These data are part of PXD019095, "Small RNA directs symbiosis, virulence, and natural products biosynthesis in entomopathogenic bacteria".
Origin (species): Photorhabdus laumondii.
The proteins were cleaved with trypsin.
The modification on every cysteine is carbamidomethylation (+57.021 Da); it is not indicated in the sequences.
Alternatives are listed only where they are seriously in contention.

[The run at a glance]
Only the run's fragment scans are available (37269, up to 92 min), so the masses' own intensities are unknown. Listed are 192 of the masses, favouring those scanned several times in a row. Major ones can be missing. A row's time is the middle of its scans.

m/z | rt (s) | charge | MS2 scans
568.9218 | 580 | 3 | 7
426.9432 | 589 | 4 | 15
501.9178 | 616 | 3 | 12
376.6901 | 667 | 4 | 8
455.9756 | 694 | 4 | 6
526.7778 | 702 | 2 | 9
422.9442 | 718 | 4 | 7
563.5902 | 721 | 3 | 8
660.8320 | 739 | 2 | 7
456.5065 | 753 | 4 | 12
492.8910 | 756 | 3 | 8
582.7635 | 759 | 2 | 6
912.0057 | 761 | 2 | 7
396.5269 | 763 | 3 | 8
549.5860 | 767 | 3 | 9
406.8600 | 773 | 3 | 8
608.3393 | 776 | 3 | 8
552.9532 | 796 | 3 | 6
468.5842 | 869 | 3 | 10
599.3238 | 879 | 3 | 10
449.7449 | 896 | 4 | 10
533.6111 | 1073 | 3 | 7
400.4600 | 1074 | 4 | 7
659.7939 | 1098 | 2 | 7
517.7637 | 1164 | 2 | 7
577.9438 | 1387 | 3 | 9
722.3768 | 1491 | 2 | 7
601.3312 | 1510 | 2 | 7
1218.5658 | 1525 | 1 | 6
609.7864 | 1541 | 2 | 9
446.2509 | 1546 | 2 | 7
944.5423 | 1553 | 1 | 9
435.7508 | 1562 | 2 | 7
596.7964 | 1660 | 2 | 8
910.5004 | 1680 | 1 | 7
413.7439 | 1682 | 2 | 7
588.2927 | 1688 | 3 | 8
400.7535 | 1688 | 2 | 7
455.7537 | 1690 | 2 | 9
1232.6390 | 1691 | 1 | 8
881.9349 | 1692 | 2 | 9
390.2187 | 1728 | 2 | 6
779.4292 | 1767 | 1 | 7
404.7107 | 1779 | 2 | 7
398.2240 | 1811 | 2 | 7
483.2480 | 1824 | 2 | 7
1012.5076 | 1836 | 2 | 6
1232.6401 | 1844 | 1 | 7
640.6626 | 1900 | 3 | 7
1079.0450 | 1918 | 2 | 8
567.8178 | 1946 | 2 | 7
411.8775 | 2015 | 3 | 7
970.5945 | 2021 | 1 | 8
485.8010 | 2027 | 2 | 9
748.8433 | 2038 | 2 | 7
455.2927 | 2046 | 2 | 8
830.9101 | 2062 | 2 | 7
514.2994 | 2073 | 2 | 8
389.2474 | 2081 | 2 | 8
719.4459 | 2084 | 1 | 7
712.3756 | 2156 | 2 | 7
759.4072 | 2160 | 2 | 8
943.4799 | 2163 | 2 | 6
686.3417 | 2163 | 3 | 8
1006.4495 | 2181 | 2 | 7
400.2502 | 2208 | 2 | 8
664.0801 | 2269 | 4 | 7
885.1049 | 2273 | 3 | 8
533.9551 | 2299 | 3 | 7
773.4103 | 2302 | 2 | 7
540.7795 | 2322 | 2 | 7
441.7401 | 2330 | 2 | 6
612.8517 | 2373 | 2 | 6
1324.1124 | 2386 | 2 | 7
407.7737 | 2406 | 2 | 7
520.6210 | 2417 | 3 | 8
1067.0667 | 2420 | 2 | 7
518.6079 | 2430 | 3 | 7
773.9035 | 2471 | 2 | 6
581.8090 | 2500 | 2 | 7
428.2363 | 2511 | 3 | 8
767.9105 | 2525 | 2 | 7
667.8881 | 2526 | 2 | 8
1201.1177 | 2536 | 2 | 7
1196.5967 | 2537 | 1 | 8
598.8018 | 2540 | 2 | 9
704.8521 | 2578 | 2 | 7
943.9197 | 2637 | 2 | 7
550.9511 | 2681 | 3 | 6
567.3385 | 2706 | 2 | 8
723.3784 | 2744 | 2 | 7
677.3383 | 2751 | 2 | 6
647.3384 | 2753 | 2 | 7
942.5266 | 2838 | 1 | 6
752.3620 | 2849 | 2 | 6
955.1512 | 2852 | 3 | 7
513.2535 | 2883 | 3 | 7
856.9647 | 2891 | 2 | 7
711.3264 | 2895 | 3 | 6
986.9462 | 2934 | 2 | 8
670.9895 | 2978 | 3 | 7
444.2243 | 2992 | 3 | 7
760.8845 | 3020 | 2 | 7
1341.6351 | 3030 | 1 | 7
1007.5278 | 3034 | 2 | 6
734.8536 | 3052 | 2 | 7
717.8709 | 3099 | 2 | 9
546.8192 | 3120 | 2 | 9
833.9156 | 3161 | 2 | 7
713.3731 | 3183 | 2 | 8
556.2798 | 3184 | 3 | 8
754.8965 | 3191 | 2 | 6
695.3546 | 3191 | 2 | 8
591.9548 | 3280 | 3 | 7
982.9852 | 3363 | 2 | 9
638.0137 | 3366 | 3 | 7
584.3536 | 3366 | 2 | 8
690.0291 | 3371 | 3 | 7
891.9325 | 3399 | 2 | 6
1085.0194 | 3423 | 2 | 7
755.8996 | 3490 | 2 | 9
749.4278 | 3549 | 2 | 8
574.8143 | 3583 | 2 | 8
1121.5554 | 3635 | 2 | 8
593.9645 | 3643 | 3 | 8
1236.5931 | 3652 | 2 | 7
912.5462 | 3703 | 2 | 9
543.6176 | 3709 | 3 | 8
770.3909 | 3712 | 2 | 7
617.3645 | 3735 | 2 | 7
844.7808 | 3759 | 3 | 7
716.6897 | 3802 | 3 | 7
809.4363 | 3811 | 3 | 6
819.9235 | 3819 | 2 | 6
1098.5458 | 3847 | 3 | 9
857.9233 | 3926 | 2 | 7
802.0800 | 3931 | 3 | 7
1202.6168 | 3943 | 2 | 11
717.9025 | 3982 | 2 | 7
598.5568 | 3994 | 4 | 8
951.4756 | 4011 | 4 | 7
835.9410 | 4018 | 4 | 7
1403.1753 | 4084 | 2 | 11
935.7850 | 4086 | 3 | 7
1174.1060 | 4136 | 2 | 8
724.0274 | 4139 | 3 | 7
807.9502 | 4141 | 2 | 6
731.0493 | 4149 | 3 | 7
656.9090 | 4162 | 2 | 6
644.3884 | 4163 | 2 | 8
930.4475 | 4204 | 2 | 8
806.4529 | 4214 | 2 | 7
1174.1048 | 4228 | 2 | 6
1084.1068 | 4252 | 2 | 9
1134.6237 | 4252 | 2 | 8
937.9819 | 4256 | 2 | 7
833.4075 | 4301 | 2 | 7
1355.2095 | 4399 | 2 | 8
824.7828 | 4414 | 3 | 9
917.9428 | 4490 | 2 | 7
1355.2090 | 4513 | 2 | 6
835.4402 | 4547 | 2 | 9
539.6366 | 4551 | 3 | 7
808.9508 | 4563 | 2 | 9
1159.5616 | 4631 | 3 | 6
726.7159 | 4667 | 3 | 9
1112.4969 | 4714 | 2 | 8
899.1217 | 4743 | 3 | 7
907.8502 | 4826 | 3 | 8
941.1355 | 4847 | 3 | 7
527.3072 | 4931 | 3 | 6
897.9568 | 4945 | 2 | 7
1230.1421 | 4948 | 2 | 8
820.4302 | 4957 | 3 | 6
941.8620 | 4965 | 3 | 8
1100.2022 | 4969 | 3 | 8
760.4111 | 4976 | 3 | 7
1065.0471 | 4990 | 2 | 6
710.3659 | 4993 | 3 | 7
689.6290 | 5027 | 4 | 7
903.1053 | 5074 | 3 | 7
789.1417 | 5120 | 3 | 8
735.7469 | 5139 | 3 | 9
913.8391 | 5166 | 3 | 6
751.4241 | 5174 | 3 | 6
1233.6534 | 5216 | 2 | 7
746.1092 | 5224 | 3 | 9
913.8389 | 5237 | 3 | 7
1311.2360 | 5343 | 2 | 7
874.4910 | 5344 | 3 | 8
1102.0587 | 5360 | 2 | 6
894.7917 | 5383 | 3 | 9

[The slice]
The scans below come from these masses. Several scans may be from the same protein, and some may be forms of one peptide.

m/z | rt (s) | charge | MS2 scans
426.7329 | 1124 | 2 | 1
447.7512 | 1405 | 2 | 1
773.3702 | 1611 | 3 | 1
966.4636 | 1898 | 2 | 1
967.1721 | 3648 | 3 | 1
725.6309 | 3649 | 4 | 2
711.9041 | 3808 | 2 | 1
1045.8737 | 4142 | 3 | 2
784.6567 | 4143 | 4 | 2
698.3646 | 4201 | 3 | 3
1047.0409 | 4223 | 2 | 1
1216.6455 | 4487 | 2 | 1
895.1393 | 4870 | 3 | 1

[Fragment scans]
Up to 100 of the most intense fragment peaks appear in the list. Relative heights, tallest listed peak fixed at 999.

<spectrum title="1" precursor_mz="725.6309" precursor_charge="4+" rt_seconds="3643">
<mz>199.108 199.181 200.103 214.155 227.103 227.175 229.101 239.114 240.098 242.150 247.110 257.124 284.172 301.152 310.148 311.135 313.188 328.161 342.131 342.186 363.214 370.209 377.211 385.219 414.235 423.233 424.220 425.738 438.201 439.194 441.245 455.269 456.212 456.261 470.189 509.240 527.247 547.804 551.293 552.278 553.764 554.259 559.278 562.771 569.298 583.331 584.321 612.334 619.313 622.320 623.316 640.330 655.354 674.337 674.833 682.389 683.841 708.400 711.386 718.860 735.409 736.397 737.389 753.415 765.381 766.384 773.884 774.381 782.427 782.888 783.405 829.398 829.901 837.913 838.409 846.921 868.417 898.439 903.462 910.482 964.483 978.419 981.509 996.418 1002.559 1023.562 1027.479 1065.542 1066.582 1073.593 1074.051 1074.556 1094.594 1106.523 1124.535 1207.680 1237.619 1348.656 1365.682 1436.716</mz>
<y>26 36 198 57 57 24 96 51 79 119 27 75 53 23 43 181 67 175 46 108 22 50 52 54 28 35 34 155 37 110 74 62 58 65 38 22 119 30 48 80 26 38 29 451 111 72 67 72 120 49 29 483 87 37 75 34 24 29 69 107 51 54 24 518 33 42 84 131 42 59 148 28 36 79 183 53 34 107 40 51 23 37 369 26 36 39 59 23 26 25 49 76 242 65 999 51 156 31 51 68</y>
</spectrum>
Peak identities:
| m/z | ion |
|---|---|
| 284.17 | y2 +HK |
| 385.22 | y3 +T |
| 456.26 | y4 +A |
| 584.32 | y5 +Q |
| 655.35 | y6 +A |
| 783.41 | y7 +Q |
| 898.44 | y8 +D |
| 1027.48 | y9 +E |
| 1124.54 | y10 +P |
| 562.77 | y10++ |
| 1237.62 | y11 +L |
| 619.31 | y11++ |
| 1365.68 | y12 +Q |
| 1436.72 | y13 +A |
| 718.86 | y13++ |
| 782.89 | y14++ +Q |
| 846.92 | y15++ +Q |
| 903.46 | y16++ +L |
| 1074.05 | y19++ +PML |
| 569.30 | b5 |
| 640.33 | b6 +A |
| 753.42 | b7 +I |
| 981.51 | b9 +PM |
| 1094.59 | b10 +L |
| 1207.68 | b11 +L |
| 766.38 | y7-NH3 |
| 1106.52 | y10-H2O |
| 553.76 | y10-H2O++ |
| 554.26 | y10-NH3++ |
| 1348.66 | y12-NH3 |
| 674.34 | y12-H2O++ |
| 674.83 | y12-NH3++ |
| 773.88 | y14-H2O++ |
| 774.38 | y14-NH3++ |
| 837.91 | y15-H2O++ |
| 838.41 | y15-NH3++ |
| 1065.54 | y19-NH3++ |
| 622.32 | b6-H2O |
| 735.41 | b7-H2O |
| 964.48 | b9-NH3 |
| 612.33 | a6 |
| 199.11 | int PE-CO |
| 199.18 | int LL-CO |
| 200.10 | int QA |
| 214.16 | int LQ-CO |
| 227.10 | int PE |
| 227.18 | int LL |
| 229.10 | int PM |
| 239.11 | int TH |
| 242.15 | int LQ |
| 257.12 | int QQ |
| 301.15 | int TQA |
| 310.15 | int ATH |
| 313.19 | int QAI |
| 328.16 | int QQA |
| 342.13 | int PED |
| 342.19 | int IPM |
| 370.21 | int LQQ |
| 414.24 | int TQAI |
| 441.25 | int LQQA |
| 455.27 | int IPML |
| 456.21 | int PETQ |
| 470.19 | int PEDQ |
| 527.25 | int PETQA |
| 583.33 | int PMLLQ |
| 711.39 | int PMLLQQ |
| 623.32 | b6-H2O 13C |
| 1074.56 | y19++ 13C |
Sequences that fit:
1) LPETQAIPMLLQQAQLPEDQAQATHK (confident, 99%)

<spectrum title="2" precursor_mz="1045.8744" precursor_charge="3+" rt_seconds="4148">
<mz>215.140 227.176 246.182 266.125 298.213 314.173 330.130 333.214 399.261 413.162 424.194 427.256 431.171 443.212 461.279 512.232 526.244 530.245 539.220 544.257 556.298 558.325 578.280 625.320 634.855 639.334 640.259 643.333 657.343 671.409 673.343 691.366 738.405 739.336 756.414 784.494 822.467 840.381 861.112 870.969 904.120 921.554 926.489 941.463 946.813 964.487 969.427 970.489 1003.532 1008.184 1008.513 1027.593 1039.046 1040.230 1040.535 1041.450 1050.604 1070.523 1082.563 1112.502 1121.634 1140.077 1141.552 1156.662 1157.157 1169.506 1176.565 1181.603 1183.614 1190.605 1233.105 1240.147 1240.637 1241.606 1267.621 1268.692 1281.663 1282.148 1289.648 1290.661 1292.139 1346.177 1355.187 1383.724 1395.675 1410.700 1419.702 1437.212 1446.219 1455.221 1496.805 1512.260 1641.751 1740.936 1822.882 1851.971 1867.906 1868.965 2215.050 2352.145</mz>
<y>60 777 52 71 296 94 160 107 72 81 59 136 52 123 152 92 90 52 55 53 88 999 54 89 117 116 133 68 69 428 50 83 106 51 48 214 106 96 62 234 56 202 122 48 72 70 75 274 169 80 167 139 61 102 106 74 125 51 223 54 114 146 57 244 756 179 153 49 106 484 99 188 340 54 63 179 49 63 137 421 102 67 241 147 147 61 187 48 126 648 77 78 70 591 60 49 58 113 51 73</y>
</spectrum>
Peak identities:
| m/z | ion |
|---|---|
| 246.18 | y2 +VK |
| 333.21 | y3 +S |
| 558.33 | y5 +PQ |
| 671.41 | y6 +L |
| 784.49 | y7 +I |
| 921.55 | y8 +H |
| 1050.60 | y9 +E |
| 1121.63 | y10 +A |
| 1268.69 | y11 +F |
| 634.86 | y11++ |
| 1383.72 | y12 +D |
| 1496.81 | y13 +L |
| 1740.94 | y15 +PF |
| 870.97 | y15++ |
| 1003.53 | y17++ +HQ |
| 1039.05 | y18++ +A |
| 1082.56 | y19++ +S |
| 1140.08 | y20++ +D |
| 1190.61 | y21++ +T |
| 1240.15 | y22++ +V |
| 1290.66 | y23++ +T |
| 1355.19 | y24++ +E |
| 1419.70 | y25++ +E |
| 946.81 | y25+++ |
| 1455.22 | y26++ +A |
| 970.49 | y26+++ |
| 1008.18 | y27+++ +I |
| 227.18 | b2 +II |
| 298.21 | b3 +A |
| 427.26 | b4 +E |
| 556.30 | b5 +E |
| 657.34 | b6 +T |
| 756.41 | b7 +V |
| 1267.62 | b12 |
| 1395.68 | b13 +Q |
| 1867.91 | b17 |
| 2215.05 | b20 +FAE |
| 1176.57 | b21++ +H |
| 1233.11 | b22++ +I |
| 1289.65 | b23++ +L |
| 1851.97 | y16-NH3 |
| 926.49 | y16-NH3++ |
| 1181.60 | y21-H2O++ |
| 1281.66 | y23-H2O++ |
| 1282.15 | y23-NH3++ |
| 1346.18 | y24-H2O++ |
| 1410.70 | y25-H2O++ |
| 1446.22 | y26-H2O++ |
| 639.33 | b6-H2O |
| 738.41 | b7-H2O |
| 1437.21 | b26-NH3++ |
| 399.26 | a4 |
| 266.13 | int HQ |
| 314.17 | int IAE |
| 330.13 | int AEE |
| 424.19 | int SAHQ |
| 431.17 | int AEET |
| 443.21 | int IAEE |
| 1008.51 | y27+++ 13C |
| 1240.64 | y22++ 13C |
Sequences that fit:
1) IIAEETVTDSAHQPFLDFAEHILPQSVK (confident, 99%)

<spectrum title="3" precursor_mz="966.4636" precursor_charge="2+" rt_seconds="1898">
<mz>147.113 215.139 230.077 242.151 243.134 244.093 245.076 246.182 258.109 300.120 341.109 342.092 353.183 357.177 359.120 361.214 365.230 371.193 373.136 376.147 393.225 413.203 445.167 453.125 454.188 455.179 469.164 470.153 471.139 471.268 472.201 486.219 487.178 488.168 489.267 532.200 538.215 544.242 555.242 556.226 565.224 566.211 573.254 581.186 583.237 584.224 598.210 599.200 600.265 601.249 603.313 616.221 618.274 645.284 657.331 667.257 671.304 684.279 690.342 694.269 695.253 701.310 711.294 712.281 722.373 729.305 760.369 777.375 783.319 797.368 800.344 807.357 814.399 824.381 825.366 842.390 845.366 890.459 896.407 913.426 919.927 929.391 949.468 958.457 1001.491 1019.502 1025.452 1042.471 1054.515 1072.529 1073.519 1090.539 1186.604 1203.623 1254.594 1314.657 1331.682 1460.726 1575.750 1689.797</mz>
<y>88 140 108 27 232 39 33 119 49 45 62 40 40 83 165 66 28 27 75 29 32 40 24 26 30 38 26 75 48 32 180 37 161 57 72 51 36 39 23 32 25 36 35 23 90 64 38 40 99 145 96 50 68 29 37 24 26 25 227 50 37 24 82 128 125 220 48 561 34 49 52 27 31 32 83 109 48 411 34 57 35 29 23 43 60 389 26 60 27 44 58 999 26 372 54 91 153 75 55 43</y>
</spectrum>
Peak identities:
| m/z | ion |
|---|---|
| 147.11 | y1 +K |
| 246.18 | y2 +V |
| 489.27 | y4 +QD |
| 603.31 | y5 +N |
| 690.34 | y6 +S |
| 777.38 | y7 +S |
| 890.46 | y8 +L |
| 1019.50 | y9 +E |
| 1090.54 | y10 +A |
| 1203.62 | y11 +I |
| 1331.68 | y12 +Q |
| 1460.73 | y13 +E |
| 1575.75 | y14 +D |
| 1689.80 | y15 +N |
| 243.13 | b2 +LE |
| 357.18 | b3 +N |
| 472.20 | b4 +D |
| 601.25 | b5 +E |
| 729.31 | b6 +Q |
| 842.39 | b7 +I |
| 913.43 | b8 +A |
| 1042.47 | b9 +E |
| 1001.49 | y9-H2O |
| 1072.53 | y10-H2O |
| 1073.52 | y10-NH3 |
| 1186.60 | y11-NH3 |
| 1314.66 | y12-NH3 |
| 455.18 | b4-NH3 |
| 583.24 | b5-H2O |
| 584.22 | b5-NH3 |
| 711.29 | b6-H2O |
| 712.28 | b6-NH3 |
| 824.38 | b7-H2O |
| 825.37 | b7-NH3 |
| 896.41 | b8-NH3 |
| 1025.45 | b9-NH3 |
| 215.14 | a2 |
| 573.25 | a5 |
| 701.31 | a6 |
| 814.40 | a7 |
| 230.08 | int ND |
| 242.15 | int QI |
| 244.09 | int EN |
| 245.08 | int DE |
| 258.11 | int EQ |
| 341.11 | int END-H2O |
| 353.18 | int EQI-H2O |
| 359.12 | int END |
| 371.19 | int EQI |
| 373.14 | int DEQ |
| 445.17 | int SNQD |
| 486.22 | int DEQI |
| 487.18 | int NDEQ |
| 488.17 | int ENDE |
Sequences that fit:
1) LENDEQIAELSSNQDVK (confident, 99%)

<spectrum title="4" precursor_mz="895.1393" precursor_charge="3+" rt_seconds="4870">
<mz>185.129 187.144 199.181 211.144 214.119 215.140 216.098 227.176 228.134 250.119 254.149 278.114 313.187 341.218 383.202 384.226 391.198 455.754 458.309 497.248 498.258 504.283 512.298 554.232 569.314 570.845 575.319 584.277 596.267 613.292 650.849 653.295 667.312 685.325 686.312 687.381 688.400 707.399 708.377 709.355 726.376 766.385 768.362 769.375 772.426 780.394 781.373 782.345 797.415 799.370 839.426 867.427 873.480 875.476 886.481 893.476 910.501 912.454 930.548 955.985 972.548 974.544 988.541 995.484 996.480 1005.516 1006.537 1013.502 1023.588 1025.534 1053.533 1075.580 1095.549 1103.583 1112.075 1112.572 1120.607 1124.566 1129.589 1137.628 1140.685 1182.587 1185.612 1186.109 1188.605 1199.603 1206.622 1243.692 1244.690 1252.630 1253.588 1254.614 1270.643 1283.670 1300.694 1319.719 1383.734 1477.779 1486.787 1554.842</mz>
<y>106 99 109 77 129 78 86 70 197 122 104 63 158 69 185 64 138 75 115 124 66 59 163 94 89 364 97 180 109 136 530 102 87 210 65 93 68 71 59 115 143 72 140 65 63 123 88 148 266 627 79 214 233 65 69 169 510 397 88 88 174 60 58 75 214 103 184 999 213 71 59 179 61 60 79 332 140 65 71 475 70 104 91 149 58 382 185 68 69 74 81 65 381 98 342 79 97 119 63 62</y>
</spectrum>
Peak identities:
| m/z | ion |
|---|---|
| 383.20 | y3 +HVQ |
| 497.25 | y4 +N |
| 584.28 | y5 +S |
| 685.33 | y6 +T |
| 799.37 | y7 +N |
| 912.45 | y8 +I |
| 1013.50 | y9 +T |
| 1112.57 | y10 +V |
| 1199.60 | y11 +S |
| 1270.64 | y12 +A |
| 1383.73 | y13 +L |
| 384.23 | b4 |
| 613.29 | b6 +ND |
| 726.38 | b7 +I |
| 797.42 | b8 +A |
| 910.50 | b9 +L |
| 1023.59 | b10 +L |
| 1137.63 | b11 +N |
| 1300.69 | b12 +Y |
| 228.13 | y2-H2O |
| 667.31 | y6-H2O |
| 782.35 | y7-NH3 |
| 995.48 | y9-H2O |
| 996.48 | y9-NH3 |
| 1095.55 | y10-NH3 |
| 1182.59 | y11-NH3 |
| 1252.63 | y12-H2O |
| 596.27 | b6-NH3 |
| 708.38 | b7-H2O |
| 709.36 | b7-NH3 |
| 780.39 | b8-NH3 |
| 893.48 | b9-NH3 |
| 1120.61 | b11-NH3 |
| 1283.67 | b12-NH3 |
| 185.13 | int IA |
| 187.14 | int TI-CO |
| 199.18 | int LL-CO |
| 214.12 | int VN |
| 215.14 | int TI |
| 216.10 | int NT |
| 227.18 | int LL |
| 250.12 | int NY-CO |
| 278.11 | int NY |
| 341.22 | int LLN |
| 391.20 | int LNY |
| 504.28 | int LLNY |
| 498.26 | y4 13C |
Sequences that fit:
1) LGVNNDIALLNYLASVTINTSNHVQ (confident, 99%)

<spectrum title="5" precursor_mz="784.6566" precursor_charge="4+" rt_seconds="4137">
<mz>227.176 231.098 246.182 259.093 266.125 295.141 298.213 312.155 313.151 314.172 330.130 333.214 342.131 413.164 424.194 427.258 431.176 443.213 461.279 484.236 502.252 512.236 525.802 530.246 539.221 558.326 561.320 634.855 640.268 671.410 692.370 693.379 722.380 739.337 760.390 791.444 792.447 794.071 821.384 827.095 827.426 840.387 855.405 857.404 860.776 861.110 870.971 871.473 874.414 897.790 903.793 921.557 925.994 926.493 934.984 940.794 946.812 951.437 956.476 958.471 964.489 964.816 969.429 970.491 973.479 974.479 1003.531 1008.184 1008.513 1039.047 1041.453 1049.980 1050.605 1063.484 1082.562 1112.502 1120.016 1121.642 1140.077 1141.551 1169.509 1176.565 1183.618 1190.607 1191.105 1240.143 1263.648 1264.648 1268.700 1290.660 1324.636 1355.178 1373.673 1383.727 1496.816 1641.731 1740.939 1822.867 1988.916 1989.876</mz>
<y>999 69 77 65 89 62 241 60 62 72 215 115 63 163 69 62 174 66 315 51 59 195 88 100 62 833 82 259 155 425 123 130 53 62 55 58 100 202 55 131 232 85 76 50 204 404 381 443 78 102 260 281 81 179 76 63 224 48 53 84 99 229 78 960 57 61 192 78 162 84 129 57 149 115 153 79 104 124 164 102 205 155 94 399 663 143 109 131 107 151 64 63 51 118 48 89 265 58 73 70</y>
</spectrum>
Same neutral mass as scan 2, in a different charge state and at about the same time. The peaks in common include scan 2's y20++, y21++, y22++, y23++, y24++, y25+++, y26+++ and y27+++.
Peak identities:
| m/z | ion |
|---|---|
| 246.18 | y2 +VK |
| 333.21 | y3 +S |
| 461.28 | y4 +Q |
| 558.33 | y5 +P |
| 671.41 | y6 +L |
| 921.56 | y8 +HI |
| 1050.61 | y9 +E |
| 525.80 | y9++ |
| 1121.64 | y10 +A |
| 561.32 | y10++ |
| 1268.70 | y11 +F |
| 634.86 | y11++ |
| 1383.73 | y12 +D |
| 692.37 | y12++ |
| 1496.82 | y13 +L |
| 1740.94 | y15 +PF |
| 870.97 | y15++ |
| 1003.53 | y17++ +HQ |
| 1039.05 | y18++ +A |
| 1082.56 | y19++ +S |
| 1140.08 | y20++ +D |
| 760.39 | y20+++ |
| 1190.61 | y21++ +T |
| 794.07 | y21+++ |
| 1240.14 | y22++ +V |
| 827.10 | y22+++ |
| 1290.66 | y23++ +T |
| 860.78 | y23+++ |
| 1355.18 | y24++ +E |
| 903.79 | y24+++ |
| 946.81 | y25+++ +E |
| 970.49 | y26+++ +A |
| 1008.18 | y27+++ +I |
| 227.18 | b2 +II |
| 298.21 | b3 +A |
| 427.26 | b4 +E |
| 1176.57 | b21++ |
| 925.99 | y16-H2O++ |
| 926.49 | y16-NH3++ |
| 231.10 | int ET |
| 259.09 | int EE |
| 266.13 | int HQ |
| 295.14 | int PQS-H2O |
| 313.15 | int PQS |
| 314.17 | int IAE |
| 330.13 | int AEE |
| 424.19 | int SAHQ |
| 431.18 | int AEET |
| 443.21 | int IAEE |
| 827.43 | y22+++ 13C |
| 861.11 | y23+++ 13C |
| 871.47 | y15++ 13C |
| 1008.51 | y27+++ 13C |
| 1191.11 | y21++ 13C |
Sequences that fit:
1) IIAEETVTDSAHQPFLDFAEHILPQSVK (confident, 99%)

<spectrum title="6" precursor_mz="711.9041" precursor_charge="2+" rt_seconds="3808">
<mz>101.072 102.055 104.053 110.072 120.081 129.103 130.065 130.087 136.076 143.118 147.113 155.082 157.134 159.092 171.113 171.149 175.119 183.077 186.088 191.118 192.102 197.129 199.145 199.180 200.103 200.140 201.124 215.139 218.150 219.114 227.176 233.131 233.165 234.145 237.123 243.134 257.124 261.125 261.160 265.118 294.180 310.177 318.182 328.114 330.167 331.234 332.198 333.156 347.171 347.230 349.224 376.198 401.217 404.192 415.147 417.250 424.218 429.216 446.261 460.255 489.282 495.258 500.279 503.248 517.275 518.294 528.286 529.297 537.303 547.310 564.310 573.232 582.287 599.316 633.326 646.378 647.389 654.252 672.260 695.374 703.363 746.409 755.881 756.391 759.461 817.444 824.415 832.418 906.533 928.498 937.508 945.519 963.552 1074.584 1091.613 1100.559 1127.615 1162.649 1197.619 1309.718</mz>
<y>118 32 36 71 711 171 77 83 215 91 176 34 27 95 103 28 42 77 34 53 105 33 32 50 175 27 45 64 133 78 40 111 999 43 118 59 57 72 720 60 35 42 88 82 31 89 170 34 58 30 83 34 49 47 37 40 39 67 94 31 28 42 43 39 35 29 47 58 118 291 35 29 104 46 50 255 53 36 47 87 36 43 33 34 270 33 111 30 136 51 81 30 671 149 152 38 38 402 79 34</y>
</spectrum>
Peak identities:
| m/z | ion |
|---|---|
| 147.11 | y1 +K |
| 218.15 | y2 +A |
| 331.23 | y3 +I |
| 446.26 | y4 +D |
| 547.31 | y5 +T |
| 646.38 | y6 +V |
| 759.46 | y7 +L |
| 906.53 | y8 +F |
| 963.55 | y9 +G |
| 1091.61 | y10 +Q |
| 1162.65 | y11 +A |
| 1309.72 | y12 +F |
| 261.16 | b2 +LF |
| 332.20 | b3 +A |
| 460.26 | b4 +Q |
| 517.28 | b5 +G |
| 129.10 | y1-H2O |
| 130.09 | y1-NH3 |
| 200.14 | y2-H2O |
| 201.12 | y2-NH3 |
| 529.30 | y5-H2O |
| 537.30 | y10-H2O++ |
| 233.17 | a2 |
| 489.28 | a5 |
| 186.09 | int QG |
| 191.12 | int FA-CO |
| 200.10 | int AQ |
| 219.11 | int FA |
| 257.12 | int AQG |
| 318.18 | int GFL |
| 330.17 | int TDI |
| 333.16 | int QGF |
| 347.17 | int FAQ |
| 404.19 | int FAQG |
| 417.25 | int GFLV |
| 101.07 | Q immonium |
| 120.08 | F immonium |
| 647.39 | y6 13C |
Sequences that fit:
1) LFAQGFLVTDIAK (confident, 99%)

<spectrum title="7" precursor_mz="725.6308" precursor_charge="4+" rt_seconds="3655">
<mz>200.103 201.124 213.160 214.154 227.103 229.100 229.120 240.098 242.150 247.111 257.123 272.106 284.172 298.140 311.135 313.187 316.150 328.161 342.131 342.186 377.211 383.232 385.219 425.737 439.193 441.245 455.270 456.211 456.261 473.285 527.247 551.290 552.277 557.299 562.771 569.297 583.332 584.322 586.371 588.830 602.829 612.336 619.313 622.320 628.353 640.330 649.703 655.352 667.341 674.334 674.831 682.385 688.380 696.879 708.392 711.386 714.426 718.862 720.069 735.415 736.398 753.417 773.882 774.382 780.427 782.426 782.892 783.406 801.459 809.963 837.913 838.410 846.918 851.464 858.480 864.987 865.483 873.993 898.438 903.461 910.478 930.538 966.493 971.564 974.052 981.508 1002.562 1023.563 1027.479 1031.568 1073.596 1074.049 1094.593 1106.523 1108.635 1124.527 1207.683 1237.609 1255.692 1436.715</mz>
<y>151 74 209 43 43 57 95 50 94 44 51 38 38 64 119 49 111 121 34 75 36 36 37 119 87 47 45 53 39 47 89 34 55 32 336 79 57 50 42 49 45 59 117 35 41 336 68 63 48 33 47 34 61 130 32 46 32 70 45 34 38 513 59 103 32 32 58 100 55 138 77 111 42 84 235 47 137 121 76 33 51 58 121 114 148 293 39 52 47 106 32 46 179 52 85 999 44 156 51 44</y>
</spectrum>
The same precursor as scan 1 and at about the same time. Recurring here: that scan's y11, y11++, y13, y13++, y14++, y15++, y16++ and y19++.
Peak identities:
| m/z | ion |
|---|---|
| 284.17 | y2 +HK |
| 385.22 | y3 +T |
| 456.26 | y4 +A |
| 655.35 | y6 +AQ |
| 783.41 | y7 +Q |
| 898.44 | y8 +D |
| 1027.48 | y9 +E |
| 1124.53 | y10 +P |
| 562.77 | y10++ |
| 1237.61 | y11 +L |
| 619.31 | y11++ |
| 1436.72 | y13 +AQ |
| 718.86 | y13++ |
| 782.89 | y14++ +Q |
| 846.92 | y15++ +Q |
| 903.46 | y16++ +L |
| 1074.05 | y19++ +PML |
| 569.30 | b5 |
| 640.33 | b6 +A |
| 753.42 | b7 +I |
| 981.51 | b9 +PM |
| 1094.59 | b10 +L |
| 1207.68 | b11 +L |
| 1106.52 | y10-H2O |
| 674.33 | y12-H2O++ |
| 674.83 | y12-NH3++ |
| 773.88 | y14-H2O++ |
| 774.38 | y14-NH3++ |
| 837.91 | y15-H2O++ |
| 838.41 | y15-NH3++ |
| 622.32 | b6-H2O |
| 612.34 | a6 |
| 200.10 | int QA |
| 214.15 | int LQ-CO |
| 227.10 | int PE |
| 229.10 | int PM |
| 242.15 | int LQ |
| 257.12 | int QQ |
| 313.19 | int QAI |
| 328.16 | int QQA |
| 342.13 | int PED |
| 342.19 | int IPM |
| 441.25 | int LQQA |
| 455.27 | int IPML |
| 456.21 | int PETQ |
| 527.25 | int PETQA |
| 583.33 | int PMLLQ |
| 711.39 | int PMLLQQ |
Sequences that fit:
1) LPETQAIPMLLQQAQLPEDQAQATHK (confident, 99%)

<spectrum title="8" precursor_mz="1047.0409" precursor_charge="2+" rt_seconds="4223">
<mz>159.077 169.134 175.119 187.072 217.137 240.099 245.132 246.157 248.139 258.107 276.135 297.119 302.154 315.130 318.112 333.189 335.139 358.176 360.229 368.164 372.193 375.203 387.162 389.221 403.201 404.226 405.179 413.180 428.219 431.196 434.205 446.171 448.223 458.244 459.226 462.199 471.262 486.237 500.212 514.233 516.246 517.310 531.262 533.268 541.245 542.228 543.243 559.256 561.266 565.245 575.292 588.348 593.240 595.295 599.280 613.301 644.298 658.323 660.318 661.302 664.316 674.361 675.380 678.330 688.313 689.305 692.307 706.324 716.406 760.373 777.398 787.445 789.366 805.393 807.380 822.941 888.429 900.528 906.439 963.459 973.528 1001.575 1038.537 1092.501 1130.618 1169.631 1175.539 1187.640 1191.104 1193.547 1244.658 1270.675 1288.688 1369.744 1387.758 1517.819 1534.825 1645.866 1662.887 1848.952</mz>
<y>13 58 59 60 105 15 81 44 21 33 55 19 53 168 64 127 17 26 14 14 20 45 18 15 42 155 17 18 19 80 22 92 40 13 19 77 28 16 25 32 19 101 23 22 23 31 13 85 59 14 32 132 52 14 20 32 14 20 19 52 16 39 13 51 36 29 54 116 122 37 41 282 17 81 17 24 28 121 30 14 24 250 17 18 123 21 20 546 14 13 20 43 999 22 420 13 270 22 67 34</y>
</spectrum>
Peak identities:
| m/z | ion |
|---|---|
| 175.12 | y1 +R |
| 246.16 | y2 +A |
| 333.19 | y3 +S |
| 404.23 | y4 +A |
| 517.31 | y5 +L |
| 588.35 | y6 +A |
| 716.41 | y7 +Q |
| 787.45 | y8 +A |
| 900.53 | y9 +I |
| 1001.58 | y10 +T |
| 1130.62 | y11 +E |
| 1187.64 | y12 +G |
| 1288.69 | y13 +T |
| 1387.76 | y14 +V |
| 1534.83 | y15 +F |
| 1662.89 | y16 +Q |
| 1848.95 | y18 +GE |
| 245.13 | b2 +LM |
| 302.15 | b3 +G |
| 431.20 | b4 +E |
| 559.26 | b5 +Q |
| 706.32 | b6 +F |
| 805.39 | b7 +V |
| 906.44 | b8 +T |
| 963.46 | b9 +G |
| 1092.50 | b10 +E |
| 1193.55 | b11 +T |
| 1169.63 | y12-H2O |
| 1270.68 | y13-H2O |
| 1369.74 | y14-H2O |
| 1645.87 | y16-NH3 |
| 822.94 | y16-H2O++ |
| 541.25 | b5-H2O |
| 542.23 | b5-NH3 |
| 688.31 | b6-H2O |
| 888.43 | b8-H2O |
| 1175.54 | b11-H2O |
| 217.14 | a2 |
| 403.20 | a4 |
| 531.26 | a5 |
| 678.33 | a6 |
| 777.40 | a7 |
| 159.08 | int TG |
| 187.07 | int GE |
| 240.10 | int EQ-H2O |
| 248.14 | int QF-CO |
| 258.11 | int EQ |
| 276.14 | int QF |
| 297.12 | int GEQ-H2O |
| 315.13 | int GEQ |
| 318.11 | int MGE |
| 375.20 | int QFV |
| 387.16 | int EQF-H2O |
| 405.18 | int EQF |
| 446.17 | int MGEQ |
| 462.20 | int GEQF |
| 689.31 | b6-H2O 13C |
Sequences that fit:
1) LMGEQFVTGETIAQALASAR (confident, 99%)

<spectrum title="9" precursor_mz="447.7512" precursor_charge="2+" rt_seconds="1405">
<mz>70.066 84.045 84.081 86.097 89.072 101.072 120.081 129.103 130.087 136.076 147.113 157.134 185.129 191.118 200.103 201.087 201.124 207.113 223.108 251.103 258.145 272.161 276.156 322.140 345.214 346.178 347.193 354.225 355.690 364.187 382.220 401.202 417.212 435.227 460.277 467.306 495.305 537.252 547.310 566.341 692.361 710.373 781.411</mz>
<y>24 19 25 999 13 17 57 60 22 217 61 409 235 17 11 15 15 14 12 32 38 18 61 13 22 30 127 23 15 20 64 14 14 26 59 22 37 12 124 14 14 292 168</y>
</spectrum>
Peak identities:
| m/z | ion |
|---|---|
| 147.11 | y1 +K |
| 276.16 | y2 +E |
| 347.19 | y3 +A |
| 460.28 | y4 +I |
| 547.31 | y5 +S |
| 710.37 | y6 +Y |
| 355.69 | y6++ |
| 781.41 | y7 +A |
| 185.13 | b2 +LA |
| 435.23 | b4 +YS |
| 129.10 | y1-H2O |
| 130.09 | y1-NH3 |
| 258.15 | y2-H2O |
| 692.36 | y6-H2O |
| 417.21 | b4-H2O |
| 157.13 | a2 |
| 201.09 | int AE |
| 201.12 | int SI |
| 223.11 | int YS-CO |
| 251.10 | int YS |
| 272.16 | int SIA |
| 322.14 | int AYS |
| 346.18 | int YSI-H2O |
| 364.19 | int YSI |
| 401.20 | int SIAE |
| 84.05 | E-H2O immonium |
| 84.08 | K-NH3 immonium |
| 86.10 | L/I immonium |
| 136.08 | Y immonium |
Sequences that fit:
1) LAYSIAEK (confident, 99%)

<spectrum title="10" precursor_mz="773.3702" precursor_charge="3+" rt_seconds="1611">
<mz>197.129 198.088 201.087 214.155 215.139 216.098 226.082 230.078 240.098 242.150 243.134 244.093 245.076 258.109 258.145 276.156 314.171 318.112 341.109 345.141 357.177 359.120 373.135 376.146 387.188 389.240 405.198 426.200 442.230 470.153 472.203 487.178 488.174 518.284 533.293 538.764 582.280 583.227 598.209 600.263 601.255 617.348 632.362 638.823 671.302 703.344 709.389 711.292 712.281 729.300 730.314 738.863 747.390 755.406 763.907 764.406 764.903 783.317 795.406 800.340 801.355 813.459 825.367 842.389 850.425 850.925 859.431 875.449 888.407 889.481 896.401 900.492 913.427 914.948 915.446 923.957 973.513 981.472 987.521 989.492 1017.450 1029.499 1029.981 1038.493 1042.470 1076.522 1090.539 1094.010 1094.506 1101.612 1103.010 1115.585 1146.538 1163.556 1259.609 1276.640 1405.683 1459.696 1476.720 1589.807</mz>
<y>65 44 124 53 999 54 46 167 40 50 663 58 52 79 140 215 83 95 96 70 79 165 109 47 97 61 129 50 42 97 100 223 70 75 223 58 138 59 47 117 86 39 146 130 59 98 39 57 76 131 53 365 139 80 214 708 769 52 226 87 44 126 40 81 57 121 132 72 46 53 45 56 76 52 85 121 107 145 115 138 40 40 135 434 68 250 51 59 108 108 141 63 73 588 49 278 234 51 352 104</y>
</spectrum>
Compared with scan 3, this peptide measures about 386.18 Da heavier. Shared peaks include scan 3's b2, b3, b4, b6, b7, b8 and b9. Shifted by that mass: that scan's y1 to 533.29 (y4 here), y2 to 632.36 (y5 here), y4 to 875.45 (y7 here), y5 to 989.49 (y8 here), y6 to 1076.52 (y9 here).
Peak identities:
| m/z | ion |
|---|---|
| 276.16 | y2 +EK |
| 405.20 | y3 +E |
| 533.29 | y4 +K |
| 632.36 | y5 +V |
| 747.39 | y6 +D |
| 875.45 | y7 +Q |
| 989.49 | y8 +N |
| 1076.52 | y9 +S |
| 538.76 | y9++ |
| 1163.56 | y10 +S |
| 582.28 | y10++ |
| 1276.64 | y11 +L |
| 638.82 | y11++ |
| 1405.68 | y12 +E |
| 703.34 | y12++ |
| 1476.72 | y13 +A |
| 738.86 | y13++ |
| 1589.81 | y14 +I |
| 795.41 | y14++ |
| 859.43 | y15++ +Q |
| 923.96 | y16++ +E |
| 981.47 | y17++ +D |
| 1038.49 | y18++ +N |
| 1103.01 | y19++ +E |
| 243.13 | b2 +LE |
| 357.18 | b3 +N |
| 472.20 | b4 +D |
| 729.30 | b6 +EQ |
| 842.39 | b7 +I |
| 913.43 | b8 +A |
| 1042.47 | b9 +E |
| 258.15 | y2-H2O |
| 387.19 | y3-H2O |
| 1146.54 | y10-NH3 |
| 1259.61 | y11-NH3 |
| 1459.70 | y13-NH3 |
| 850.43 | y15-H2O++ |
| 850.93 | y15-NH3++ |
| 914.95 | y16-H2O++ |
| 915.45 | y16-NH3++ |
| 1029.98 | y18-NH3++ |
| 1094.01 | y19-H2O++ |
| 1094.51 | y19-NH3++ |
| 711.29 | b6-H2O |
| 712.28 | b6-NH3 |
| 825.37 | b7-NH3 |
| 896.40 | b8-NH3 |
| 215.14 | a2 |
| 201.09 | int AE |
| 214.16 | int QI-CO |
| 216.10 | int EN-CO |
| 226.08 | int EN-H2O |
| 230.08 | int ND |
| 240.10 | int EQ-H2O |
| 242.15 | int QI |
| 244.09 | int EN |
| 245.08 | int DE |
| 258.11 | int EQ |
| 314.17 | int IAE |
| 341.11 | int END-H2O |
| 359.12 | int END |
| 373.14 | int DEQ |
| 442.23 | int EQIA |
| 487.18 | int NDEQ |
| 488.17 | int NDEQ 13C |
| 730.31 | b6 13C |
Sequences that fit:
1) LENDEQIAELSSNQDVKEEK (confident, 99%)

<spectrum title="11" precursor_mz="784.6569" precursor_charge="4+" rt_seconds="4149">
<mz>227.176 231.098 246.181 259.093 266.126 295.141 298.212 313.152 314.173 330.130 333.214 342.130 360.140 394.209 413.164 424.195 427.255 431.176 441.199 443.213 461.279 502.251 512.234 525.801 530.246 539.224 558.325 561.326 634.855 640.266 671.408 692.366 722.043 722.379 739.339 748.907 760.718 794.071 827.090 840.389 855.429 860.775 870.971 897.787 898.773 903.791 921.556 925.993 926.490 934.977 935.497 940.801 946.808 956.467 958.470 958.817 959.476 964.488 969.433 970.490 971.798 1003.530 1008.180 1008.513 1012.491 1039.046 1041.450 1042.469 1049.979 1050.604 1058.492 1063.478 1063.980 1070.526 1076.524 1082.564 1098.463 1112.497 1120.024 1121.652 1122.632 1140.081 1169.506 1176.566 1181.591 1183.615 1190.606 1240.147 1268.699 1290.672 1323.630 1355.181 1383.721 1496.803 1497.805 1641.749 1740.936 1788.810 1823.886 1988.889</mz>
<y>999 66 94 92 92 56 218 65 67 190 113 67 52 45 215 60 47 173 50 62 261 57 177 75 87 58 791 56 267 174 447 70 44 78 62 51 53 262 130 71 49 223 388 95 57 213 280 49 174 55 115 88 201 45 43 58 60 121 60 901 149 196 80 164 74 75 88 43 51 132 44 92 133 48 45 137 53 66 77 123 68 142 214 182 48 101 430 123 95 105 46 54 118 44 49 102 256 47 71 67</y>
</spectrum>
The same precursor as scan 5 and at about the same time. Shared peaks include that scan's y22+++, y23++, y23+++, y24++, y24+++, y25+++, y26+++ and y27+++.
Peak identities:
| m/z | ion |
|---|---|
| 246.18 | y2 +VK |
| 333.21 | y3 +S |
| 461.28 | y4 +Q |
| 558.33 | y5 +P |
| 671.41 | y6 +L |
| 921.56 | y8 +HI |
| 1050.60 | y9 +E |
| 525.80 | y9++ |
| 561.33 | y10++ +A |
| 1268.70 | y11 +F |
| 634.86 | y11++ |
| 1383.72 | y12 +D |
| 692.37 | y12++ |
| 1496.80 | y13 +L |
| 748.91 | y13++ |
| 1740.94 | y15 +PF |
| 870.97 | y15++ |
| 1003.53 | y17++ +HQ |
| 1039.05 | y18++ +A |
| 1082.56 | y19++ +S |
| 722.04 | y19+++ |
| 1140.08 | y20++ +D |
| 1190.61 | y21++ +T |
| 794.07 | y21+++ |
| 1240.15 | y22++ +V |
| 827.09 | y22+++ |
| 1290.67 | y23++ +T |
| 860.78 | y23+++ |
| 1355.18 | y24++ +E |
| 903.79 | y24+++ |
| 946.81 | y25+++ +E |
| 970.49 | y26+++ +A |
| 1008.18 | y27+++ +I |
| 227.18 | b2 +II |
| 298.21 | b3 +A |
| 427.26 | b4 +E |
| 1176.57 | b21++ |
| 925.99 | y16-H2O++ |
| 926.49 | y16-NH3++ |
| 1181.59 | y21-H2O++ |
| 231.10 | int ET |
| 259.09 | int EE |
| 266.13 | int HQ |
| 295.14 | int PQS-H2O |
| 313.15 | int PQS |
| 314.17 | int IAE |
| 330.13 | int AEE |
| 342.13 | int EET-H2O |
| 360.14 | int EET |
| 424.20 | int SAHQ |
| 431.18 | int AEET |
| 443.21 | int IAEE |
| 722.38 | y19+++ 13C |
| 1008.51 | y27+++ 13C |
| 1497.81 | y13 13C |
Sequences that fit:
1) IIAEETVTDSAHQPFLDFAEHILPQSVK (confident, 99%)

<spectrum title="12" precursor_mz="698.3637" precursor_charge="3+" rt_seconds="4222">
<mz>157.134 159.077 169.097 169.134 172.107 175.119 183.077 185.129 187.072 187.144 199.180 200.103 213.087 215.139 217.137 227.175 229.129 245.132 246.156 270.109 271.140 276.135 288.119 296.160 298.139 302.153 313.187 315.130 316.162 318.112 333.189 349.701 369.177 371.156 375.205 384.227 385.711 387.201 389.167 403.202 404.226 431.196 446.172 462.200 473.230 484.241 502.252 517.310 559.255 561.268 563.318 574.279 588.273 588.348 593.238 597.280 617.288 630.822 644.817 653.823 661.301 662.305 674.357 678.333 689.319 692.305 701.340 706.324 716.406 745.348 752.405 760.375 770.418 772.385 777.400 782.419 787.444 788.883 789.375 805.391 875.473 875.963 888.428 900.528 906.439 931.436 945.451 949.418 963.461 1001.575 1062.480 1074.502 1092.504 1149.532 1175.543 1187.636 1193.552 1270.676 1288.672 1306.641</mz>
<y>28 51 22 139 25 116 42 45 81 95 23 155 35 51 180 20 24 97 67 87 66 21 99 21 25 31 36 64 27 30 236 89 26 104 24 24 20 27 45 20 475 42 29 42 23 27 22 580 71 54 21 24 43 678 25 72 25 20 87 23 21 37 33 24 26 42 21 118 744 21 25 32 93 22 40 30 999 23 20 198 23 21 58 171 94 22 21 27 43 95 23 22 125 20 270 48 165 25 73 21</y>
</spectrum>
Same neutral mass as scan 8, at another charge and at about the same time. The peaks in common include that scan's y4, y5, y6, y7, y8, y9, y10 and y12.
Peak identities:
| m/z | ion |
|---|---|
| 175.12 | y1 +R |
| 246.16 | y2 +A |
| 333.19 | y3 +S |
| 404.23 | y4 +A |
| 517.31 | y5 +L |
| 588.35 | y6 +A |
| 716.41 | y7 +Q |
| 787.44 | y8 +A |
| 900.53 | y9 +I |
| 1001.58 | y10 +T |
| 1187.64 | y12 +GE |
| 245.13 | b2 +LM |
| 302.15 | b3 +G |
| 431.20 | b4 +E |
| 559.26 | b5 +Q |
| 706.32 | b6 +F |
| 805.39 | b7 +V |
| 906.44 | b8 +T |
| 963.46 | b9 +G |
| 1092.50 | b10 +E |
| 1193.55 | b11 +T |
| 1306.64 | b12 +I |
| 229.13 | y2-NH3 |
| 316.16 | y3-NH3 |
| 387.20 | y4-NH3 |
| 349.70 | y7-H2O++ |
| 770.42 | y8-NH3 |
| 385.71 | y8-NH3++ |
| 1270.68 | y13-H2O |
| 888.43 | b8-H2O |
| 945.45 | b9-H2O |
| 1074.50 | b10-H2O |
| 1175.54 | b11-H2O |
| 217.14 | a2 |
| 403.20 | a4 |
| 678.33 | a6 |
| 777.40 | a7 |
| 157.13 | int IA-CO |
| 159.08 | int TG |
| 172.11 | int AQ-CO |
| 185.13 | int IA |
| 187.07 | int GE |
| 187.14 | int TI-CO |
| 200.10 | int AQ |
| 215.14 | int TI |
| 270.11 | int TGE-H2O |
| 271.14 | int AQA |
| 276.14 | int QF |
| 288.12 | int TGE |
| 313.19 | int IAQ |
| 315.13 | int GEQ |
| 318.11 | int MGE |
| 375.21 | int QFV |
| 384.23 | int IAQA |
| 389.17 | int TGET |
| 446.17 | int MGEQ |
| 462.20 | int GEQF |
Sequences that fit:
1) LMGEQFVTGETIAQALASAR (confident, 99%)

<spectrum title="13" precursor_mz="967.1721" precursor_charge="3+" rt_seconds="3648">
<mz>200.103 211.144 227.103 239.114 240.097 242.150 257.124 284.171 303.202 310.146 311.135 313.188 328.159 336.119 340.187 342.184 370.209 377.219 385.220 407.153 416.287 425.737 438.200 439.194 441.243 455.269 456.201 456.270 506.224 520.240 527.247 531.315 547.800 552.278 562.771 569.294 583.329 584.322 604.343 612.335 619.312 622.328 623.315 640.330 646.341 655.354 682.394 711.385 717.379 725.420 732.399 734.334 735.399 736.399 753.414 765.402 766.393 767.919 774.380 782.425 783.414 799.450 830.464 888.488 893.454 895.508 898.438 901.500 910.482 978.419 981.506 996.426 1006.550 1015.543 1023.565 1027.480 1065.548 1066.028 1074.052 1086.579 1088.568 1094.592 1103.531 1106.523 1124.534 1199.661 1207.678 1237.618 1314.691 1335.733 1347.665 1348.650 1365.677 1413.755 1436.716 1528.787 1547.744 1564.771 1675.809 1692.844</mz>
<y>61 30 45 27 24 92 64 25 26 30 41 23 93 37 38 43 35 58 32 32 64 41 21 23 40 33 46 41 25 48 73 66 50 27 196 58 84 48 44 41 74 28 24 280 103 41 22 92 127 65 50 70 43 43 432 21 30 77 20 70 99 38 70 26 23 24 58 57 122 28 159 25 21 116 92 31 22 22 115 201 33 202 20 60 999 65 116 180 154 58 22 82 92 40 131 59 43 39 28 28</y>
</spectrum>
Same neutral mass as scan 1, at another charge and at about the same time. Shared peaks include scan 1's y9, y10, y10++, y11, y11++, y12, y13 and y19++.
Peak identities:
| m/z | ion |
|---|---|
| 284.17 | y2 +HK |
| 385.22 | y3 +T |
| 655.35 | y6 +AQA |
| 783.41 | y7 +Q |
| 898.44 | y8 +D |
| 1027.48 | y9 +E |
| 1124.53 | y10 +P |
| 562.77 | y10++ |
| 1237.62 | y11 +L |
| 619.31 | y11++ |
| 1365.68 | y12 +Q |
| 1436.72 | y13 +A |
| 1564.77 | y14 +Q |
| 1692.84 | y15 +Q |
| 1074.05 | y19++ |
| 211.14 | b2 +LP |
| 340.19 | b3 +E |
| 569.29 | b5 +TQ |
| 640.33 | b6 +A |
| 753.41 | b7 +I |
| 981.51 | b9 +PM |
| 1094.59 | b10 +L |
| 1207.68 | b11 +L |
| 1335.73 | b12 +Q |
| 765.40 | y7-H2O |
| 1106.52 | y10-H2O |
| 1347.67 | y12-H2O |
| 1348.65 | y12-NH3 |
| 1547.74 | y14-NH3 |
| 774.38 | y14-NH3++ |
| 1675.81 | y15-NH3 |
| 735.40 | b7-H2O |
| 612.34 | a6 |
| 725.42 | a7 |
| 200.10 | int QA |
| 227.10 | int PE |
| 239.11 | int TH |
| 242.15 | int LQ |
| 257.12 | int QQ |
| 310.15 | int ATH |
| 313.19 | int QAI |
| 328.16 | int QQA |
| 342.18 | int IPM |
| 370.21 | int LQQ |
| 441.24 | int LQQA |
| 455.27 | int IPML |
| 527.25 | int PETQA |
| 583.33 | int PMLLQ |
| 711.39 | int PMLLQQ |
| 584.32 | int PMLLQ 13C |
Sequences that fit:
1) LPETQAIPMLLQQAQLPEDQAQATHK (probable, 85%)
2) PLETQAIPMLLQQAQLPEDQAQATHK (unlikely, 10%)
Two adjacent residues could be the other way round.

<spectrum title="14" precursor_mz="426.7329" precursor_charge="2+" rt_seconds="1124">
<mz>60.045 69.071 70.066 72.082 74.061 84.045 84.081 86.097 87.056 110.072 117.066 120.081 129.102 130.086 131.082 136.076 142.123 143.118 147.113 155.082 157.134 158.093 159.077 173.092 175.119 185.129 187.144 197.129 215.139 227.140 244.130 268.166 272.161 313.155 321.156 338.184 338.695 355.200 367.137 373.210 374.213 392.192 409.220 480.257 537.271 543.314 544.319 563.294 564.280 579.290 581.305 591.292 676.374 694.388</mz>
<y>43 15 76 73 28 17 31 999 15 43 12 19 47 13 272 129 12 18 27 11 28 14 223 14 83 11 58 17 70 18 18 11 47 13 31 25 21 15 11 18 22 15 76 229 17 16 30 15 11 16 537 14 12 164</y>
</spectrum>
Peak identities:
| m/z | ion |
|---|---|
| 175.12 | y1 +R |
| 338.18 | y2 +Y |
| 409.22 | y3 +A |
| 480.26 | y4 +A |
| 581.31 | y5 +T |
| 694.39 | y6 +I |
| 159.08 | b2 +SA |
| 272.16 | b3 +I |
| 373.21 | b4 +T |
| 158.09 | y1-NH3 |
| 321.16 | y2-NH3 |
| 392.19 | y3-NH3 |
| 563.29 | y5-H2O |
| 564.28 | y5-NH3 |
| 676.37 | y6-H2O |
| 338.70 | y6-H2O++ |
| 374.21 | y7-H2O++ |
| 355.20 | b4-H2O |
| 60.05 | a1 |
| 131.08 | a2 |
| 155.08 | int TA-H2O |
| 157.13 | int AI-CO |
| 173.09 | int TA |
| 185.13 | int AI |
| 187.14 | int IT-CO |
| 197.13 | int IT-H2O |
| 215.14 | int IT |
| 244.13 | int TAA |
| 74.06 | T immonium |
| 86.10 | L/I immonium |
| 136.08 | Y immonium |
Sequences that fit:
1) SAITAAYR (confident, 99%)

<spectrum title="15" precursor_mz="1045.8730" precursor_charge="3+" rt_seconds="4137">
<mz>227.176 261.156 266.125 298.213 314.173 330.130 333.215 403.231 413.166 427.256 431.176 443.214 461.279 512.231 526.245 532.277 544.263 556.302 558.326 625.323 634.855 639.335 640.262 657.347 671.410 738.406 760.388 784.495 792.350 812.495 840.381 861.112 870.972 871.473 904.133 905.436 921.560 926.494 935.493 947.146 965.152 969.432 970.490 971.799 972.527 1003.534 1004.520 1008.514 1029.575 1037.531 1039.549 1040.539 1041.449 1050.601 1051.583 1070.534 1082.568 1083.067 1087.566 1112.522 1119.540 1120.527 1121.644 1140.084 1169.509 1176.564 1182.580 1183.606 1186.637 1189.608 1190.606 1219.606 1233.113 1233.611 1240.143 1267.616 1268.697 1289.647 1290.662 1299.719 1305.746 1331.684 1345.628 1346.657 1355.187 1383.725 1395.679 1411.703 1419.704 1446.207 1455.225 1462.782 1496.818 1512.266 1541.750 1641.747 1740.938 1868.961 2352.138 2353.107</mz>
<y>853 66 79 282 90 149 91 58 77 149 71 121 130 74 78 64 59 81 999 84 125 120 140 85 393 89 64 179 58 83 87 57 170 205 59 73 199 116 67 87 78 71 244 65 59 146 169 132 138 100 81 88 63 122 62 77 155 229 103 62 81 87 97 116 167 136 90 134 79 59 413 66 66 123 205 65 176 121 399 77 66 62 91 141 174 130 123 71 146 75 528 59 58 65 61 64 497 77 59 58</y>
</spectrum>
The same neutral mass as scan 5, at another charge and at about the same time. Recurring here: that scan's y17++, y19++, y20++, y21++, y22++, y23++, y24++ and y26+++.
Peak identities:
| m/z | ion |
|---|---|
| 333.22 | y3 +SVK |
| 461.28 | y4 +Q |
| 558.33 | y5 +P |
| 671.41 | y6 +L |
| 784.50 | y7 +I |
| 921.56 | y8 +H |
| 1050.60 | y9 +E |
| 1121.64 | y10 +A |
| 1268.70 | y11 +F |
| 634.86 | y11++ |
| 1383.73 | y12 +D |
| 1496.82 | y13 +L |
| 1740.94 | y15 +PF |
| 870.97 | y15++ |
| 1003.53 | y17++ +HQ |
| 1082.57 | y19++ +SA |
| 1140.08 | y20++ +D |
| 1190.61 | y21++ +T |
| 1240.14 | y22++ +V |
| 1290.66 | y23++ +T |
| 1355.19 | y24++ +E |
| 1419.70 | y25++ +E |
| 1455.23 | y26++ +A |
| 970.49 | y26+++ |
| 227.18 | b2 +II |
| 298.21 | b3 +A |
| 427.26 | b4 +E |
| 556.30 | b5 +E |
| 657.35 | b6 +T |
| 1267.62 | b12 |
| 1395.68 | b13 +Q |
| 2352.14 | b21 |
| 1176.56 | b21++ |
| 1233.11 | b22++ +I |
| 1289.65 | b23++ +L |
| 926.49 | y16-NH3++ |
| 1346.66 | y24-NH3++ |
| 1446.21 | y26-H2O++ |
| 639.34 | b6-H2O |
| 738.41 | b7-H2O |
| 266.13 | int HQ |
| 314.17 | int IAE |
| 330.13 | int AEE |
| 431.18 | int AEET |
| 443.21 | int IAEE |
| 871.47 | y15++ 13C |
| 1083.07 | y19++ 13C |
| 1233.61 | b22++ 13C |
| 2353.11 | b21 13C |
Sequences that fit:
1) IIAEETVTDSAHQPFLDFAEHILPQSVK (confident, 99%)
Another precursor seems to contribute: KDEAGQYLVDVILDEAANK [z=2] - y2 261.16, y4 403.23, y5 532.28, y7 760.39, b7 792.35, b8 905.44, y9 972.53, b9 1004.52, y10 1087.57, b10 1119.54, y11 1186.64, y12 1299.72, b12 1331.68, y13 1462.78

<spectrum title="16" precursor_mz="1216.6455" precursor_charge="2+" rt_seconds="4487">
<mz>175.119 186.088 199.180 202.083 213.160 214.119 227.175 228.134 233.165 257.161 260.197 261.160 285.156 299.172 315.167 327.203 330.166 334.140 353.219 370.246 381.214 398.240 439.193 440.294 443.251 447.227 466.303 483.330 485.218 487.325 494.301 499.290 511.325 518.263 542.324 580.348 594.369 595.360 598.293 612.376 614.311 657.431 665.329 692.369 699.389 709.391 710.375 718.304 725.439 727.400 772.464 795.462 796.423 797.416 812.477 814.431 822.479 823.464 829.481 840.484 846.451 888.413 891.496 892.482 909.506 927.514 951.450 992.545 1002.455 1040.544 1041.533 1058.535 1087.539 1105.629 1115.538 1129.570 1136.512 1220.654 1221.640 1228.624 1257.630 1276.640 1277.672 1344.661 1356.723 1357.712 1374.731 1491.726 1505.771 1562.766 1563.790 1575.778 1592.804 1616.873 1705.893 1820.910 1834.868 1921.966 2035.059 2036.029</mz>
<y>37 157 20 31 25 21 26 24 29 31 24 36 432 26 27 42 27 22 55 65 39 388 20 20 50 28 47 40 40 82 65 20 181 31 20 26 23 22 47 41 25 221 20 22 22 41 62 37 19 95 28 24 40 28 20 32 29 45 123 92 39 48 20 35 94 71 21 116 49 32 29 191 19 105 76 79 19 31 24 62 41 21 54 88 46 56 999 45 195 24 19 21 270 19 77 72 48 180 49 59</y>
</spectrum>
Peak identities:
| m/z | ion |
|---|---|
| 260.20 | y2 +IK |
| 487.33 | y4 +NL |
| 657.43 | y6 +GI |
| 772.46 | y7 +D |
| 829.48 | y8 +G |
| 992.55 | y9 +Y |
| 1105.63 | y10 +I |
| 1220.65 | y11 +D |
| 1277.67 | y12 +G |
| 1374.73 | y13 +P |
| 1505.77 | y14 +M |
| 1592.80 | y15 +S |
| 1705.89 | y16 +L |
| 1820.91 | y17 +D |
| 1921.97 | y18 +T |
| 2035.06 | y19 +I |
| 186.09 | b2 +AN |
| 285.16 | b3 +V |
| 398.24 | b4 +L |
| 511.33 | b5 +I |
| 612.38 | b6 +T |
| 727.40 | b7 +D |
| 840.48 | b8 +L |
| 927.51 | b9 +S |
| 1356.72 | y13-H2O |
| 1357.71 | y13-NH3 |
| 1575.78 | y15-NH3 |
| 381.21 | b4-NH3 |
| 494.30 | b5-NH3 |
| 709.39 | b7-H2O |
| 710.38 | b7-NH3 |
| 822.48 | b8-H2O |
| 823.46 | b8-NH3 |
| 909.51 | b9-H2O |
| 1040.54 | b10-H2O |
| 1041.53 | b10-NH3 |
| 257.16 | a3 |
| 370.25 | a4 |
| 483.33 | a5 |
| 199.18 | int LI-CO |
| 213.16 | int VL |
| 214.12 | int NV |
| 227.18 | int LI |
| 228.13 | int IN |
| 327.20 | int NVL |
| 330.17 | int ITD |
| 440.29 | int NVLI |
| 443.25 | int LITD |
| 1221.64 | y11 13C |
Sequences that fit:
1) ANVLITDLSMPGDIYGDGINLIK (confident, 99%)

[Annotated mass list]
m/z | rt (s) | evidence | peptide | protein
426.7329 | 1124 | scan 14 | SAITAAYR | putA
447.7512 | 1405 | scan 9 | LAYSIAEK | putA
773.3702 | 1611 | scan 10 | LENDEQIAELSSNQDVKEEK | putA
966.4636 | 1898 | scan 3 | LENDEQIAELSSNQDVK | putA
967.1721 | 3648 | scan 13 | LPETQAIPMLLQQAQLPEDQAQATHK | putA
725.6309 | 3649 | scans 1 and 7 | LPETQAIPMLLQQAQLPEDQAQATHK | putA
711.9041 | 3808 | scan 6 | LFAQGFLVTDIAK | rcsB
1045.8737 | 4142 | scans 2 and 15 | IIAEETVTDSAHQPFLDFAEHILPQSVK | putA
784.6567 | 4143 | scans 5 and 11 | IIAEETVTDSAHQPFLDFAEHILPQSVK | putA
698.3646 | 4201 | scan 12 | LMGEQFVTGETIAQALASAR | putA
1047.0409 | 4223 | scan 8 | LMGEQFVTGETIAQALASAR | putA
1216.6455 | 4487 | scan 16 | ANVLITDLSMPGDIYGDGINLIK | rcsB
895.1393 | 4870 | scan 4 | LGVNNDIALLNYLASVTINTSNHVQ | rcsB

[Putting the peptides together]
- Scans 1, 2, 3, 5, 7, 8, 9, 10, 11, 12, 13, 14 and 15: 7 peptides of Bifunctional protein PutA (putA, A0A6L9JJ78). These scans cover residues 44-91, 93-134 and 254-273 of its 1326 residues.
- Scans 4, 6 and 16: 3 peptides of Transcriptional regulatory protein RcsB (rcsB, A0A6L9JKX3). These scans cover residues 50-72, 161-173 and 193-217 of its 217 residues.